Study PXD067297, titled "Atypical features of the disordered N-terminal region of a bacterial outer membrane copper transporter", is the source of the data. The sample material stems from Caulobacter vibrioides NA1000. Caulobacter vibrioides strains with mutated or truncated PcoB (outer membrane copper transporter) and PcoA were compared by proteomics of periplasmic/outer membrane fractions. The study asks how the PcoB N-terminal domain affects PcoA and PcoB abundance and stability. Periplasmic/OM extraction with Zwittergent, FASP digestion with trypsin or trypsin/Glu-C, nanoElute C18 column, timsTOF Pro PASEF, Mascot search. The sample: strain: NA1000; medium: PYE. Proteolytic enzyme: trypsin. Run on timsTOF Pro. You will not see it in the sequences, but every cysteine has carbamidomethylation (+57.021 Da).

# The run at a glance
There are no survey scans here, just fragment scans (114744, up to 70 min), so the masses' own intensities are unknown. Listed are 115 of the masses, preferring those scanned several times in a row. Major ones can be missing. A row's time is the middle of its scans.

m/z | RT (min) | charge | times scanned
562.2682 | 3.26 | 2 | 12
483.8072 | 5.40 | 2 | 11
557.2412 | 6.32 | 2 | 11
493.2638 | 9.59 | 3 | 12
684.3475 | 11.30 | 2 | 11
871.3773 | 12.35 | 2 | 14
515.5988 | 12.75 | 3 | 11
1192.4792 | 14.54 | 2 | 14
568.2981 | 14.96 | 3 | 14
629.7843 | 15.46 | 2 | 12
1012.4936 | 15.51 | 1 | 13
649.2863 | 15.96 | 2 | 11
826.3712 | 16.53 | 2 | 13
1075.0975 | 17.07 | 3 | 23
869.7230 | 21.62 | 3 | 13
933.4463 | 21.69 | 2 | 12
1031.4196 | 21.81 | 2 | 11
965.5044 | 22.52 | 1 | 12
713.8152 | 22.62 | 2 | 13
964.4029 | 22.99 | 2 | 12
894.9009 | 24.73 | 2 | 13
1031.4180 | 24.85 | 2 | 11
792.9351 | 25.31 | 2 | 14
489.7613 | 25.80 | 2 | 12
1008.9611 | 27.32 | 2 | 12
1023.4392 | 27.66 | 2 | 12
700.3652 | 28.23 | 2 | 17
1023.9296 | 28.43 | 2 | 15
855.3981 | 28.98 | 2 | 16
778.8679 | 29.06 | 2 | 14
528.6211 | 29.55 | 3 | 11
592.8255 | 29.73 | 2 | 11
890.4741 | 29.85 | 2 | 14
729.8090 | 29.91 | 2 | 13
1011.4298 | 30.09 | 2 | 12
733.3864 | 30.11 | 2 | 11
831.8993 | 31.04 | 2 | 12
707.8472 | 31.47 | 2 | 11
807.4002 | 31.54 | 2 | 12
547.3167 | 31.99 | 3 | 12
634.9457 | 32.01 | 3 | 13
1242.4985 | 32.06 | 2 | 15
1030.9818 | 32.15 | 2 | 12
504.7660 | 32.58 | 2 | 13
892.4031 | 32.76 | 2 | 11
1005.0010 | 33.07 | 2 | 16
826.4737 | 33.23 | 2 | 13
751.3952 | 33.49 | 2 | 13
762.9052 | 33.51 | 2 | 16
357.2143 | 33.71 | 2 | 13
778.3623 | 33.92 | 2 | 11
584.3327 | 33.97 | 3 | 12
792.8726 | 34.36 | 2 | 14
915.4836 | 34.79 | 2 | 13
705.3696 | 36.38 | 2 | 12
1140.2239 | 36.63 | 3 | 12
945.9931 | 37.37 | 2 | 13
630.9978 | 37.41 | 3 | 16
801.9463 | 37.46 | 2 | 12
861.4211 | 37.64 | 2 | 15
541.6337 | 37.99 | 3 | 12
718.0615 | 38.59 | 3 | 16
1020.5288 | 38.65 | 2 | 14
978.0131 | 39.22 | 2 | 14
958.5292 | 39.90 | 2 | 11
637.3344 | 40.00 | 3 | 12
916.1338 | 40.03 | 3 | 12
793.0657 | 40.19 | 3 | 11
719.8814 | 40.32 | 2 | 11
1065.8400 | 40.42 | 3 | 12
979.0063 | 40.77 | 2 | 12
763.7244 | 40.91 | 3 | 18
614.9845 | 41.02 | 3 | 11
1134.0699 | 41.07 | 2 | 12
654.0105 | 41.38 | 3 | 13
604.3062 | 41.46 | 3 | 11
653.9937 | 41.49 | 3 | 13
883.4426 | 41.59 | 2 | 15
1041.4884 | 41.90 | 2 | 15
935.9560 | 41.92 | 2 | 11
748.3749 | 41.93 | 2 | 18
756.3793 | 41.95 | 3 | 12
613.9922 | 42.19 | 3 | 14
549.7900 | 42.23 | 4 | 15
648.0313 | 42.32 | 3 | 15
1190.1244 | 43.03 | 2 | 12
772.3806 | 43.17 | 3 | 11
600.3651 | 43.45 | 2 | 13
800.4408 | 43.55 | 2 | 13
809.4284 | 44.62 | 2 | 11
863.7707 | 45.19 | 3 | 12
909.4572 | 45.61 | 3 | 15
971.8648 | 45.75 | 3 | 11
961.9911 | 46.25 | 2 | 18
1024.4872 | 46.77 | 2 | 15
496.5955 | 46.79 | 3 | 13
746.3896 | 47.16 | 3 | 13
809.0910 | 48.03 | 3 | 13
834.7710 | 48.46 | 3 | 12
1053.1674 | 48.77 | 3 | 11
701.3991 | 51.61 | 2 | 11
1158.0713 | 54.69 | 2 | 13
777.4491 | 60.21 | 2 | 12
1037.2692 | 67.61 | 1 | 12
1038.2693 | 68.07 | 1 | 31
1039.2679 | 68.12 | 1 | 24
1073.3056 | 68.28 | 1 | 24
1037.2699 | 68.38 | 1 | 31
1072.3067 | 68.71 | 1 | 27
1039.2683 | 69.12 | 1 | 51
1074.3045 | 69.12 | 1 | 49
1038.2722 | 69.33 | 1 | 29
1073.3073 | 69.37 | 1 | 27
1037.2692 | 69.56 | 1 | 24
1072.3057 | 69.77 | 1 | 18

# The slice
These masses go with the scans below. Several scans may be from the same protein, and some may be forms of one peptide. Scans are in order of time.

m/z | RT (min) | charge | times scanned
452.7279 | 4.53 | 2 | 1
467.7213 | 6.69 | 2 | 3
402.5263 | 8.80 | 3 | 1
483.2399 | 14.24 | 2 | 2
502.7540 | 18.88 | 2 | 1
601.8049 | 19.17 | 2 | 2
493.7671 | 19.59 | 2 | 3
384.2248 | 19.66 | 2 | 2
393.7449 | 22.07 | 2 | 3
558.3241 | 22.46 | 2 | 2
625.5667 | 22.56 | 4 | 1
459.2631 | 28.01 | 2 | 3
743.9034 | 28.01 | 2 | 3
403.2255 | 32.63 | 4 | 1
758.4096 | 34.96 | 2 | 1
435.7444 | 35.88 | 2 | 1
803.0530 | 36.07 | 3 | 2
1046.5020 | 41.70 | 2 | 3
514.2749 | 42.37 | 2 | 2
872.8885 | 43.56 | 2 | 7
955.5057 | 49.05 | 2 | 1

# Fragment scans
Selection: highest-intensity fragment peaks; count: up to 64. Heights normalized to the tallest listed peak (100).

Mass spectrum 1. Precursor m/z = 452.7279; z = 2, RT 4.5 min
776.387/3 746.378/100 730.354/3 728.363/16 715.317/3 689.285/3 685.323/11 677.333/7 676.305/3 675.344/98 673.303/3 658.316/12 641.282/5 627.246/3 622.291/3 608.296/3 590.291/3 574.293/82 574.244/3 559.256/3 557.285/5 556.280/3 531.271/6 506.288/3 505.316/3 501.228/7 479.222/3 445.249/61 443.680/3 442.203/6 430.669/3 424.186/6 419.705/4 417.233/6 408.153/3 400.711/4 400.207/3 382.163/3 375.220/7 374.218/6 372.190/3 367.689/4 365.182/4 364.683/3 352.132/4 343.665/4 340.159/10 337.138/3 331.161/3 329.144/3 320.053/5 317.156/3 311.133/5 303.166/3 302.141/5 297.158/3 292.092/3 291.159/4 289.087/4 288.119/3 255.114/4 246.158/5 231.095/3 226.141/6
Assignments:
246.158	y2
303.166	a4
311.133	int. EAQ-H2O
329.144	int. EAQ
331.161	b4
364.683	y7-H2O(2+)
365.182	y7-NH3(2+)
374.218	y3
400.207	y8-H2O(2+)
445.249	y4
556.280	y5-H2O
574.293	y5
641.282	b7-H2O
658.316	y6-NH3
675.344	y6
728.363	y7-H2O
746.378	y7
Call: SAATEAQAR
Reliability: 0.99
From: Bcr/CflA family efflux transporter (CCNA_01288, A0A0H3C6Z2)

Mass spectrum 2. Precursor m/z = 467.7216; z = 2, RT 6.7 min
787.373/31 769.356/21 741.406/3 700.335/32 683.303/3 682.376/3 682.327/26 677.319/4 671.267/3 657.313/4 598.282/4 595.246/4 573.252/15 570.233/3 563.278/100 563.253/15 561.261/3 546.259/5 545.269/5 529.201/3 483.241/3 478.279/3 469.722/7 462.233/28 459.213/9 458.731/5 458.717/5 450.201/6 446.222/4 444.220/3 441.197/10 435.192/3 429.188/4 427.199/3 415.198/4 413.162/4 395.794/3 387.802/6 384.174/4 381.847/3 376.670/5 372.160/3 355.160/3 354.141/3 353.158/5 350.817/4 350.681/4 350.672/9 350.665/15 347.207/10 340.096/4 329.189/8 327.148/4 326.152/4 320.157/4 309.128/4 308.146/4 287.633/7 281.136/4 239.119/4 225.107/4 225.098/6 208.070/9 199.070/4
Assignments:
225.098	int. SH
329.189	y3-H2O
347.207	y3
350.672	y6(2+)
354.141	int. HTD
372.160	b3
444.220	y4-H2O
458.717	prec-H2O(2+)
459.213	prec-NH3(2+)
462.233	y4
545.269	y5-H2O
546.259	y5-NH3
563.278	y5
570.233	b5-H2O
671.267	b6-H2O
682.327	y6-H2O
683.303	y6-NH3
700.335	y6
769.356	y7-H2O
787.373	y7
Call: FSHTDTAR
Reliability: 0.99
From: Bcr/CflA family efflux transporter (CCNA_01288, A0A0H3C6Z2)

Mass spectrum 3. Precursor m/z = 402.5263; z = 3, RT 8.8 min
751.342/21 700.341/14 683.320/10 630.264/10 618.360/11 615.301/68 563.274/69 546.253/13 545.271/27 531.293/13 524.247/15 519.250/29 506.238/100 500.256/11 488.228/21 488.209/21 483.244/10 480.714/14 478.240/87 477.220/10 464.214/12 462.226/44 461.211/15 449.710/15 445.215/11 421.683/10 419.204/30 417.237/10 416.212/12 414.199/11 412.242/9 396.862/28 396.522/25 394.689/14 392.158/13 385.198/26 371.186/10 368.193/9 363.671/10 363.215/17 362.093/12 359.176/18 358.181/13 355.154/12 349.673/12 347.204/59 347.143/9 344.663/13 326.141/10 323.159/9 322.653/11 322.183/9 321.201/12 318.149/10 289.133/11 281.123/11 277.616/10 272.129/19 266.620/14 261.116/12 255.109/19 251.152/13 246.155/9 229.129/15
Compared with scan 2, the neutral mass is about 271.13 Da heavier. The peaks in common include scan 2's y3, y4, y5 and y6.
Assignments:
229.129	y2-NH3
246.155	y2
255.109	b2-NH3
347.204	y3
363.671	b6-H2O(2+)
396.522	prec-H2O(3+)
419.204	b3
421.683	b7-NH3(2+)
462.226	y4
478.240	a4
480.714	b8(2+)
488.228	b4-H2O
506.238	b4
545.271	y5-H2O
546.253	y5-NH3
563.274	y5
683.320	y6-NH3
700.341	y6
Call: DRFSHTDTAR
Reliability: 0.99
From: Bcr/CflA family efflux transporter (CCNA_01288, A0A0H3C6Z2)

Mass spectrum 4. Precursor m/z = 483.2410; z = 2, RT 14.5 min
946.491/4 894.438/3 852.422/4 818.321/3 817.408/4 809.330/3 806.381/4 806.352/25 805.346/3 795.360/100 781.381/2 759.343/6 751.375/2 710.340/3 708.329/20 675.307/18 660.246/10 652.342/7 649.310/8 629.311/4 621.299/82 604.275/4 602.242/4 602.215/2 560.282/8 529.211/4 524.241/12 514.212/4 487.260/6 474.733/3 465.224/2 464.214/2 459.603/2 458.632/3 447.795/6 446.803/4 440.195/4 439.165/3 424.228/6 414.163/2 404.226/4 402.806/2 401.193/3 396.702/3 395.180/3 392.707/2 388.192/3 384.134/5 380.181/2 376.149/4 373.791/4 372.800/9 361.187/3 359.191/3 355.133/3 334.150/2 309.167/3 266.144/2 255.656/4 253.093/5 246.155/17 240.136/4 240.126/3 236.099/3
Assignments:
240.136	b3-H2O
246.155	y2
361.187	y3
376.149	int. PYD
524.241	y4
604.275	y5-NH3
621.299	y5
708.329	y6
795.360	y7
894.438	y8
Call: AVSSPYDAR
Reliability: 0.90
From: Endonuclease/exonuclease/phosphatase family protein (CCNA_00557, A0A0H3C408)

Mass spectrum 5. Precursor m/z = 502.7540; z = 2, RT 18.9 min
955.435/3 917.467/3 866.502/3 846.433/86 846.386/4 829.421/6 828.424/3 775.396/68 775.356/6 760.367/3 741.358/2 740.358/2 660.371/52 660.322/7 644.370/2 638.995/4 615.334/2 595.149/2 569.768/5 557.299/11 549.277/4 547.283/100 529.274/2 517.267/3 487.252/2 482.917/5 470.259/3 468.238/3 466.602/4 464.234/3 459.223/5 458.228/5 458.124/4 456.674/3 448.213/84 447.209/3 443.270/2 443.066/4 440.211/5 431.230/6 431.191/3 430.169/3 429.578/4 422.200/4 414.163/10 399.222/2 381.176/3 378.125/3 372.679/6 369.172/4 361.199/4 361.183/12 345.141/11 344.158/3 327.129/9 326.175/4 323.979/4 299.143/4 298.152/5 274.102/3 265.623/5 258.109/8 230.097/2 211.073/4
Assignments:
258.109	int. AAD
274.102	int. SGE
327.129	b4-H2O
344.158	y3-NH3
345.141	b4
361.183	y3
399.222	int. ADLV
431.191	y4-NH3
440.211	b5-H2O
448.213	y4
458.228	b5
529.274	y5-H2O
547.283	y5
557.299	b6
660.371	y6
775.396	y7
828.424	y8-H2O
846.433	y8
917.467	y9
Call: SAADLVSGER
Reliability: 0.99
From: Exodeoxyribonuclease 7 large subunit (xseA, B8GYM1)

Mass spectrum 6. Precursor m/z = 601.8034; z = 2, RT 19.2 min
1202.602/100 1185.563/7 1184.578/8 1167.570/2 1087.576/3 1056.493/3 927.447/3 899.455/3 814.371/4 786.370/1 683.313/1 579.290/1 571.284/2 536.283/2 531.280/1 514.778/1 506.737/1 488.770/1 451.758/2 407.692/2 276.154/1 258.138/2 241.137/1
Assignments:
276.154	y2
407.692	b7(2+)
571.284	b5
683.313	b6-NH3
786.370	a7
814.371	b7
899.455	a8
927.447	b8
1056.493	b9
1087.576	y9
1202.602	prec
Call: DADRLENLEK
Reliability: 0.90
From: Exodeoxyribonuclease 7 large subunit (xseA, B8GYM1)

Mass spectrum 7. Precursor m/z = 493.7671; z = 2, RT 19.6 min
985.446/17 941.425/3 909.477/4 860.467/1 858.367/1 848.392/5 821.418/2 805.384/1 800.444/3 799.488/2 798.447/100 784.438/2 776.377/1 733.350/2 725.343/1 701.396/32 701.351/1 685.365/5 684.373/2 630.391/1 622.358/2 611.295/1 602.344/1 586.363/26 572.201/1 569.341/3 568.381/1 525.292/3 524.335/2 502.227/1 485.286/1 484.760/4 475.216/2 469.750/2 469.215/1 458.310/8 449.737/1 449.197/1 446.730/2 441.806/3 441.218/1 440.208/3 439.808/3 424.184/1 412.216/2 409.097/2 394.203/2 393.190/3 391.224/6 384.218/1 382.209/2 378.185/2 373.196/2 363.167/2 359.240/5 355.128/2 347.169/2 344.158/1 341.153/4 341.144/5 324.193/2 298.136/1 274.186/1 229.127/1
Assignments:
229.127	y2-NH3
341.144	int. PDQ
359.240	y3
458.310	y4
484.760	prec-H2O(2+)
569.341	y5-NH3
586.363	y5
684.373	y6-NH3
701.396	y6
798.447	y7
Call: STPDQVLAR
Reliability: 0.99
From: Bcr/CflA family efflux transporter (CCNA_01288, A0A0H3C6Z2)

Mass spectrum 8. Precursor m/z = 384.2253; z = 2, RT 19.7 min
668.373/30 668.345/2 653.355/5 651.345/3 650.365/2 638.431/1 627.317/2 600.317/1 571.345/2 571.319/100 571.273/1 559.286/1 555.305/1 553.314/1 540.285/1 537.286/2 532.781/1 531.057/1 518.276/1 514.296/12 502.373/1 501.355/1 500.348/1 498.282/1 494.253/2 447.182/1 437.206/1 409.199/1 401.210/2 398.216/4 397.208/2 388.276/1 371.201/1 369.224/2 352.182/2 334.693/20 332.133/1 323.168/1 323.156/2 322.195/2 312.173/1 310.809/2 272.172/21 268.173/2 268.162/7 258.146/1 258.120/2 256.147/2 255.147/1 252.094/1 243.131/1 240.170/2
Assignments:
243.131	int. LE
255.147	y2-NH3
272.172	y2
334.693	y6(2+)
397.208	int. PGLE
401.210	y3
514.296	y4
553.314	y5-H2O
571.319	y5
650.365	y6-H2O
651.345	y6-NH3
668.373	y6
Call: VPGLEPR
Reliability: 0.99
From: Endonuclease/exonuclease/phosphatase family protein (CCNA_00557, A0A0H3C408)

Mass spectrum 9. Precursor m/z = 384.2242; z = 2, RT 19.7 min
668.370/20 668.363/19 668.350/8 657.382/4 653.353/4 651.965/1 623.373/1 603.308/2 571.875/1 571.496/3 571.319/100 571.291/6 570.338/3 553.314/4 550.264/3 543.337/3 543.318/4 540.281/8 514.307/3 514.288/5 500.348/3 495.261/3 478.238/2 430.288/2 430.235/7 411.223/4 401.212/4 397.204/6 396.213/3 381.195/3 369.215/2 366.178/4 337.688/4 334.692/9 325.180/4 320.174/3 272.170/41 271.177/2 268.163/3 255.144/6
The same precursor as scan 8 and at about the same time. Shared peaks include scan 8's y2, y3, y4, y5, y6 and y6(2+).
Assignments:
255.144	y2-NH3
268.163	int. PGL
272.170	y2
334.692	y6(2+)
397.204	int. PGLE
401.212	y3
514.307	y4
553.314	y5-H2O
571.319	y5
668.370	y6
Call: VPGLEPR
Reliability: 0.99
From: Endonuclease/exonuclease/phosphatase family protein (CCNA_00557, A0A0H3C408)

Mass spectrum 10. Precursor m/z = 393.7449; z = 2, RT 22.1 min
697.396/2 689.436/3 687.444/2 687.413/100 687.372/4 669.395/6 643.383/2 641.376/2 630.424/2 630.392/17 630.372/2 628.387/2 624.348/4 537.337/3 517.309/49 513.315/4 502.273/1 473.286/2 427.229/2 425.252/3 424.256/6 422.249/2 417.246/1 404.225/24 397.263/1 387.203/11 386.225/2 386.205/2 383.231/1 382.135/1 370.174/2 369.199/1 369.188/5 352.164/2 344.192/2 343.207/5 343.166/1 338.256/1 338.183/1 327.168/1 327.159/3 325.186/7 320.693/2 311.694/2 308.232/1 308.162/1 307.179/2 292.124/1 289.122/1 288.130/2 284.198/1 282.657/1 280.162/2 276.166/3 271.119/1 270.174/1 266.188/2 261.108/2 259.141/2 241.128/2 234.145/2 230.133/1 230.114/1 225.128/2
Assignments:
230.114	int. QT
259.141	y2-NH3
276.166	y2
284.198	int. GLI
404.225	y3
517.309	y4
630.392	y5
687.413	y6
Call: VGLIQTR
Reliability: 0.99
From: Carbon-nitrogen hydrolase family protein (CCNA_00871, A0A0H3C805)

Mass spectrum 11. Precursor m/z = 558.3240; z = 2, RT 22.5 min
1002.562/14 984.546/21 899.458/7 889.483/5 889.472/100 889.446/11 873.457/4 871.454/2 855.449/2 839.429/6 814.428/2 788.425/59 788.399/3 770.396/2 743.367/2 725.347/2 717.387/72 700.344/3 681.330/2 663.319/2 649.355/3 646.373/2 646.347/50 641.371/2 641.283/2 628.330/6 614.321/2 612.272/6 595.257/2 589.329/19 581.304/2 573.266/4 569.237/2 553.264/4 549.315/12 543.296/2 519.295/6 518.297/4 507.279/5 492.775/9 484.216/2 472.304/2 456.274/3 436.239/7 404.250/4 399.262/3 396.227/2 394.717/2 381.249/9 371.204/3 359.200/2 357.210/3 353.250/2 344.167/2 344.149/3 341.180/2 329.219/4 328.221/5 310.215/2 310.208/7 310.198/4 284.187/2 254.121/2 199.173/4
Assignments: no assignments
Call: none found

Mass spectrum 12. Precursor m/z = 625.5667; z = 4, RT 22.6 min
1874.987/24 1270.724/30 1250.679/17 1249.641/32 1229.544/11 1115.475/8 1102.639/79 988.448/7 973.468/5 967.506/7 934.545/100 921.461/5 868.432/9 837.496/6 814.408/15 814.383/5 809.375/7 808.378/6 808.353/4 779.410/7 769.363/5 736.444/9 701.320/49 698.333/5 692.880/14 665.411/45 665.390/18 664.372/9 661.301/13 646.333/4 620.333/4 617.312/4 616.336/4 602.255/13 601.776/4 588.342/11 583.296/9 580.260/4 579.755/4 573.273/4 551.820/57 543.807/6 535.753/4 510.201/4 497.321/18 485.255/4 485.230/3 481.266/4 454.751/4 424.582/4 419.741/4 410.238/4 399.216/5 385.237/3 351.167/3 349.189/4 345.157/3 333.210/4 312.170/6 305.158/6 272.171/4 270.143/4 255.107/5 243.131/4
Assignments:
270.143	int. APT
272.171	y2
333.210	y6(2+)
351.167	b7(2+)
410.238	y8-H2O(2+)
497.321	y4
551.820	y11(2+)
602.255	b6
664.372	y14(2+)
665.411	y6
692.880	y15(2+)
701.320	b7
736.444	y7
814.408	b8
837.496	y8
934.545	y9
1102.639	y11
1115.475	b11
1229.544	b13
1270.724	y13
Call: SGDRDAVIDGEGGPAPAPTAPAPKPR
Reliability: 0.99
From: Exodeoxyribonuclease 7 large subunit (xseA, B8GYM1)

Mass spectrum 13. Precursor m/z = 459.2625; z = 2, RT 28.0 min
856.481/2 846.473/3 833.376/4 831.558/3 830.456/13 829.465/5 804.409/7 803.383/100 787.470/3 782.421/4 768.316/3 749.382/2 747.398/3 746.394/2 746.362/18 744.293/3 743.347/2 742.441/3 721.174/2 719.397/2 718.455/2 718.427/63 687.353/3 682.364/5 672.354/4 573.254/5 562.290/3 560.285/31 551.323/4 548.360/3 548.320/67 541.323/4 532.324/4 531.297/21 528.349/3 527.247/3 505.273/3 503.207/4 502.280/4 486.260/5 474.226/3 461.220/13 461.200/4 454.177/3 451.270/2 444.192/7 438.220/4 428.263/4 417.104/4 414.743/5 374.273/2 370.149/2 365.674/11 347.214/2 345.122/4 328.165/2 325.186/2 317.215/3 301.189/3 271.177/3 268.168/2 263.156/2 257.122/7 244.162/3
Assignments:
257.122	b3
268.168	int. GLP
451.270	y3
531.297	y4-NH3
548.320	y4
718.427	y6
829.465	y7-NH3
846.473	y7
Call: AQGLPLYR
Reliability: 0.98
From: Endonuclease/exonuclease/phosphatase family protein (CCNA_00557, A0A0H3C408)

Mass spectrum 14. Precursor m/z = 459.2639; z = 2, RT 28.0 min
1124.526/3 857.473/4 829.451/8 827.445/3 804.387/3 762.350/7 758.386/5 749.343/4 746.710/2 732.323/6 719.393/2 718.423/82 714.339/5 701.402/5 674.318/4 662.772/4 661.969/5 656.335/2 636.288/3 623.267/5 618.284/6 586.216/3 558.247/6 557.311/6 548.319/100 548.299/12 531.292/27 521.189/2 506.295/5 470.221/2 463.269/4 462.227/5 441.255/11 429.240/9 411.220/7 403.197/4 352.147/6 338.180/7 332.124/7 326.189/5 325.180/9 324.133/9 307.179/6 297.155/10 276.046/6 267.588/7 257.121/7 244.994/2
The same precursor as scan 13 and at about the same time. The peaks in common include scan 13's b3, y4 and y6.
Assignments:
257.121	b3
338.180	y2
531.292	y4-NH3
548.319	y4
701.402	y6-NH3
718.423	y6
829.451	y7-NH3
Call: AQGLPLYR
Reliability: 0.98
From: Endonuclease/exonuclease/phosphatase family protein (CCNA_00557, A0A0H3C408)

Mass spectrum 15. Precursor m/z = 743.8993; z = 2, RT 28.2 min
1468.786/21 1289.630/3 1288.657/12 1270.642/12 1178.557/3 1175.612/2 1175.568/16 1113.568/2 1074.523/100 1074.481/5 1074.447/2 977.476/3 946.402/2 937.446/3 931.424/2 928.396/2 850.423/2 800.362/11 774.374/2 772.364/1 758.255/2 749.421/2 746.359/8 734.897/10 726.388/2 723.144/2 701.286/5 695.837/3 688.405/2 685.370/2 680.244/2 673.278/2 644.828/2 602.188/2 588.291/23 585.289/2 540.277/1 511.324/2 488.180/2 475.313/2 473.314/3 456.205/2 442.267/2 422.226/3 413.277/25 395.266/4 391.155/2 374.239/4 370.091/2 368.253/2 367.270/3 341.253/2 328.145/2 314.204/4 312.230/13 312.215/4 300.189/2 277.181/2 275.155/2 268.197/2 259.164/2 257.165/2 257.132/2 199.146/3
Assignments:
199.146	b2
312.230	b3
374.239	y3
395.266	b4-H2O
413.277	b4
473.314	y4
488.180	int. TPEC
588.291	y10(2+)
644.828	y11(2+)
685.370	y12-H2O(2+)
688.405	y6
734.897	prec-H2O(2+)
977.476	y8
1074.523	y9
1113.568	b10
1175.568	y10
1270.642	y11-H2O
1288.657	y11
Call: VVLTPECTNVVQK
Reliability: 0.99
From: Carbon-nitrogen hydrolase family protein (CCNA_00871, A0A0H3C805)

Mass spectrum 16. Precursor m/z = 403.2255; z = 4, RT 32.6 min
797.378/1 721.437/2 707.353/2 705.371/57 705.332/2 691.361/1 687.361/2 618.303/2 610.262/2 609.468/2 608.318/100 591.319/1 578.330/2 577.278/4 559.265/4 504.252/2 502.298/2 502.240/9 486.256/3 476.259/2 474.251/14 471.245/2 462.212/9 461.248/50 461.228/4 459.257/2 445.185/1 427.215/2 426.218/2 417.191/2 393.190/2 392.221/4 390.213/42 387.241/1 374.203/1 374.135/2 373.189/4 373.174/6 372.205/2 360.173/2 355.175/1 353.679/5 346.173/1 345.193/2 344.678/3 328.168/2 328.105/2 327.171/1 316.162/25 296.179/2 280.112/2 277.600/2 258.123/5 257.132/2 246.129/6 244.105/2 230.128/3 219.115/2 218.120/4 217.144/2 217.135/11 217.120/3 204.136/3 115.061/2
Assignments: no assignments
Call: not identified

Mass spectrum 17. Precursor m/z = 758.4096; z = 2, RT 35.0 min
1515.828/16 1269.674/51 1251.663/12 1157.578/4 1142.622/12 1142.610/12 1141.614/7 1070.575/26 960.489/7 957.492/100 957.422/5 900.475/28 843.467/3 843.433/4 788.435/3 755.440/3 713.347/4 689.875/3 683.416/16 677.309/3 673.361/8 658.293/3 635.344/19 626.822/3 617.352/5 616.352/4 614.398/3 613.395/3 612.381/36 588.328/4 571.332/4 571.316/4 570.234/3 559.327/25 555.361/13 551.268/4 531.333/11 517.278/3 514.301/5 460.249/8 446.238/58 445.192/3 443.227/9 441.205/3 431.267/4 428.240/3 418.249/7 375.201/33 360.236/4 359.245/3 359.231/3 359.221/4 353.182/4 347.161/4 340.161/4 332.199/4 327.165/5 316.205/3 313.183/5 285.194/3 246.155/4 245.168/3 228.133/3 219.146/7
Assignments:
219.146	a2
228.133	int. VQ
246.155	y2
359.245	y3
375.201	b3
446.238	b4
555.361	y5
559.327	b5
571.316	y12(2+)
612.381	y6
616.352	b6
626.822	y13-NH3(2+)
635.344	y13(2+)
673.361	b7
683.416	y7
843.467	y8
900.475	y9
957.492	y10
1070.575	y11
1141.614	y12
1157.578	b12
1269.674	y13
Call: FVQALGGCAGPVIAR
Reliability: 0.99
From: Bcr/CflA family efflux transporter (CCNA_01288, A0A0H3C6Z2)

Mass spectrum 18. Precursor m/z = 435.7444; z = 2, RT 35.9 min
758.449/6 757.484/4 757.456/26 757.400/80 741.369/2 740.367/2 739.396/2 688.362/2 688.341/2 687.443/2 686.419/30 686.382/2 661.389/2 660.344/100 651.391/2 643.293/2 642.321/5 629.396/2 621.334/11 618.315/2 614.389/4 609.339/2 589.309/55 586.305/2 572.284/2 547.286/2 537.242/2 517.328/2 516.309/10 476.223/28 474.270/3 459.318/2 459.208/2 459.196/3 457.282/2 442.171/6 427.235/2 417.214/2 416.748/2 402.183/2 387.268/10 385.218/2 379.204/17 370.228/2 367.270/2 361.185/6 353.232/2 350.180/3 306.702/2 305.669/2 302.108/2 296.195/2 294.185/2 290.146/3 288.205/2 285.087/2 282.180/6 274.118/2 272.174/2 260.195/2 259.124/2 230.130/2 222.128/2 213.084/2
Assignments:
282.180	b3
290.146	y2
379.204	y6(2+)
427.235	prec-NH3(2+)
459.196	y3-NH3
476.223	y3
572.284	y4-NH3
589.309	y4
660.344	y5
739.396	y6-H2O
740.367	y6-NH3
757.400	y6
Call: LPALWDR
Reliability: 0.99
From: Exodeoxyribonuclease 7 large subunit (xseA, B8GYM1)
Further peaks fit a co-eluting peptide: IAGLEVLR (2+), giving y2 288.205, y3 387.268, y5 629.396, y6 686.419, y7 757.456

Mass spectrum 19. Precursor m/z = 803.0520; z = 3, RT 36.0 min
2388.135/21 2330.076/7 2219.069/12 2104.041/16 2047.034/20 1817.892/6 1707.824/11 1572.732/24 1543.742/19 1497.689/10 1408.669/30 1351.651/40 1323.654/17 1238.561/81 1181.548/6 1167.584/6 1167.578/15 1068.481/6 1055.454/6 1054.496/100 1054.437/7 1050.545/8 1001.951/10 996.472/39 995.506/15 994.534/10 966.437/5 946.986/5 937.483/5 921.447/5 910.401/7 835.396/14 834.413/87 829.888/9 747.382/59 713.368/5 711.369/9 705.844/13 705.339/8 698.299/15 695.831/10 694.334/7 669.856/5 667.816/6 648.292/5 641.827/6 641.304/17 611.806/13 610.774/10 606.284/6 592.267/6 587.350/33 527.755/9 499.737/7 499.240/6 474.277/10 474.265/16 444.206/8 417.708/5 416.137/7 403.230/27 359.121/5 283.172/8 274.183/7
Assignments: no assignments
Call: QVDPEFDSIETLYGVGYRYR
Reliability: 0.30
Other candidates: GFGFIQPSDGSADAFVHISAVER (prob. 0.15)
More than one peptide fits the precursor and some of the fragments.
Further peaks fit a co-eluting peptide: DADGGPGKPISEGGLGYSCLAEVR (3+), giving b4 359.121, y3 403.230, y4 474.265, y5 587.350, y6 747.382, y7 834.413, y9 1054.496, y10 1167.584, b13 1181.548, b14 1238.561, b15 1351.651, b16 1408.669, y20 2047.034, y21 2104.041, y22 2219.069

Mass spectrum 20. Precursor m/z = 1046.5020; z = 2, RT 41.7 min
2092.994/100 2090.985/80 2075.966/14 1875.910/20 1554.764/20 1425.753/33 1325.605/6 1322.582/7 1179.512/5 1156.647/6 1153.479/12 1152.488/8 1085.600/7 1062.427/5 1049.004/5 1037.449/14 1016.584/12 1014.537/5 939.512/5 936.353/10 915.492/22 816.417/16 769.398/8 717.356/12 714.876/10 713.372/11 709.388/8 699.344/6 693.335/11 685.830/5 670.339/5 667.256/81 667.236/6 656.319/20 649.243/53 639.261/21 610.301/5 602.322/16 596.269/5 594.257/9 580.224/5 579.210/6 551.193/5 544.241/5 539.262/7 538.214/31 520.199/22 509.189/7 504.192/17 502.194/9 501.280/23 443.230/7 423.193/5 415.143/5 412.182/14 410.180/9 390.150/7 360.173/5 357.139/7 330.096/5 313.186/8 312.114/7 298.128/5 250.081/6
Assignments:
357.139	b4-H2O
412.182	int. PGDAA
501.280	y4
520.199	b5-H2O
538.214	b5
602.322	y5
639.261	a6
649.243	b6-H2O
667.256	b6
699.344	y6-H2O
713.372	y14(2+)
717.356	y6
816.417	y7
915.492	y8
936.353	b9
1085.600	y10
1156.647	y11
1425.753	y14
1554.764	y15
1875.910	y18
Call: ESSAYEPGDAAVVVDTPWAK
Reliability: 0.99
From: Carbon-nitrogen hydrolase family protein (CCNA_00871, A0A0H3C805)
Further peaks fit a co-eluting peptide: AQIEDVIGLDASDAVECSAK (2+), giving b3 313.186, y5 594.257, b6 656.319, b9 939.512, y10 1037.449, y11 1152.488, y13 1322.582

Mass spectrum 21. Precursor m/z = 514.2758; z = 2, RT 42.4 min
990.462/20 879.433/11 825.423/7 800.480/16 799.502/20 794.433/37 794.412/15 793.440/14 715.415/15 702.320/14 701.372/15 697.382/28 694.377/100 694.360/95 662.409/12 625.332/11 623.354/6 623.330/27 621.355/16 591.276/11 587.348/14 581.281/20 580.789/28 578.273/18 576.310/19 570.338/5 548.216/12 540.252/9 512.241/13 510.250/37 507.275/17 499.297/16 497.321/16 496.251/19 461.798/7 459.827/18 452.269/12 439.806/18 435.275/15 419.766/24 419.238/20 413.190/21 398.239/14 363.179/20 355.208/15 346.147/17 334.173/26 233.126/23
Assignments:
334.173	b3
363.179	y3
510.250	y4
623.330	y5
694.377	y6
793.440	y7
Call: AYVALFGMR
Reliability: 0.99
From: Bcr/CflA family efflux transporter (CCNA_01288, A0A0H3C6Z2)

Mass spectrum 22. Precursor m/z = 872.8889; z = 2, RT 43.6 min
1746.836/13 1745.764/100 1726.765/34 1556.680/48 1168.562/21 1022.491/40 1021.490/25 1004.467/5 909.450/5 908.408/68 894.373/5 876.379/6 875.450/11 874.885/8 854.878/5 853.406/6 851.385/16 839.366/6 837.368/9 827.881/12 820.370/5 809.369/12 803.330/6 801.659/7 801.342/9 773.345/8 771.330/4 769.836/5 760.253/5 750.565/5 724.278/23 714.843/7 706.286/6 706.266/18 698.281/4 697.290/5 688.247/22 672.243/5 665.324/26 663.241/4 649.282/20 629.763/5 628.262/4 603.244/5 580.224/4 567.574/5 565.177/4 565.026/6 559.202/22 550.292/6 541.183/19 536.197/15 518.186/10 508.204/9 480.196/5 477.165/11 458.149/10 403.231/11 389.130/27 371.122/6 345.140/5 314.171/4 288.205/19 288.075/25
Assignments: no assignments
Call: unassigned

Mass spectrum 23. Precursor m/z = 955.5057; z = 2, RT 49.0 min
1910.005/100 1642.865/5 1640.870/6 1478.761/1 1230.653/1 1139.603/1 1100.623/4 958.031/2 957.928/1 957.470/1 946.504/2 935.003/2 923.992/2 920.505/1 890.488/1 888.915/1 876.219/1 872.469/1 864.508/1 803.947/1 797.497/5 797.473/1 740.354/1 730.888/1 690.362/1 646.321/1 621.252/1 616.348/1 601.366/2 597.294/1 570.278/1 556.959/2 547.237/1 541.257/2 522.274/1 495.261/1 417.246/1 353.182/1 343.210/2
Assignments:
417.246	y3
601.366	y5
797.497	y7
946.504	prec-H2O(2+)
1100.623	y10
1640.870	y16
1910.005	prec
Call: APTPTAAAEMATPVLAELR
Reliability: 0.90
From: Exodeoxyribonuclease 7 large subunit (xseA, B8GYM1)

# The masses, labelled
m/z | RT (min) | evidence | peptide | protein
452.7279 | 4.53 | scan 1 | SAATEAQAR | Bcr/CflA family efflux transporter (A0A0H3C6Z2)
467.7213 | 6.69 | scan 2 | FSHTDTAR | Bcr/CflA family efflux transporter (A0A0H3C6Z2)
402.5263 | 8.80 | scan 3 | DRFSHTDTAR | Bcr/CflA family efflux transporter (A0A0H3C6Z2)
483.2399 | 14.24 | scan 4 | AVSSPYDAR | Endonuclease/exonuclease/phosphatase family protein (A0A0H3C408)
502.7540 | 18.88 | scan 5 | SAADLVSGER | xseA
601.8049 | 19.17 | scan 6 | DADRLENLEK | xseA
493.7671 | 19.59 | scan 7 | STPDQVLAR | Bcr/CflA family efflux transporter (A0A0H3C6Z2)
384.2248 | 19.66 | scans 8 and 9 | VPGLEPR | Endonuclease/exonuclease/phosphatase family protein (A0A0H3C408)
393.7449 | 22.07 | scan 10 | VGLIQTR | Carbon-nitrogen hydrolase family protein (A0A0H3C805)
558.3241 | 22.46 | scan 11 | unknown | -
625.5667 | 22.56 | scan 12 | SGDRDAVIDGEGGPAPAPTAPAPKPR | xseA
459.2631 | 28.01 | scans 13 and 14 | AQGLPLYR | Endonuclease/exonuclease/phosphatase family protein (A0A0H3C408)
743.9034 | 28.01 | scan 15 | VVLTPECTNVVQK | Carbon-nitrogen hydrolase family protein (A0A0H3C805)
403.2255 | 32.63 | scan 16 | unknown | -
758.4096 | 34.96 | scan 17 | FVQALGGCAGPVIAR | Bcr/CflA family efflux transporter (A0A0H3C6Z2)
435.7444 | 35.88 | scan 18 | LPALWDR | xseA
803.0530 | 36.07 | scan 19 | QVDPEFDSIETLYGVGYRYR (only a guess) | -
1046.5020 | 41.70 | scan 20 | ESSAYEPGDAAVVVDTPWAK | Carbon-nitrogen hydrolase family protein (A0A0H3C805)
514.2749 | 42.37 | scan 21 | AYVALFGMR | Bcr/CflA family efflux transporter (A0A0H3C6Z2)
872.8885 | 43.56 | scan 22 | unknown | -
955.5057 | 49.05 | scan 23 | APTPTAAAEMATPVLAELR | xseA

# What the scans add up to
- Scans 1, 2, 3, 7, 17 and 21: 6 peptides of Bcr/CflA family efflux transporter (CCNA_01288, A0A0H3C6Z2). These scans cover residues 110-124, 129-138, 194-202, 209-217 and 280-288 of its 405 residues.
- Scans 4, 8, 9, 13 and 14: 3 peptides of Endonuclease/exonuclease/phosphatase family protein (CCNA_00557, A0A0H3C408). These scans cover residues 95-102, 104-110 and 222-230 of its 259 residues.
- Scans 5, 6, 12, 18 and 23: 5 peptides of Exodeoxyribonuclease 7 large subunit (xseA, B8GYM1). These scans cover residues 262-280, 395-401, 413-422, 450-459 and 466-491 of its 505 residues.
- Scans 10, 15 and 20: 3 peptides of Carbon-nitrogen hydrolase family protein (CCNA_00871, A0A0H3C805). These scans cover residues 9-15, 41-53 and 140-159 of its 283 residues.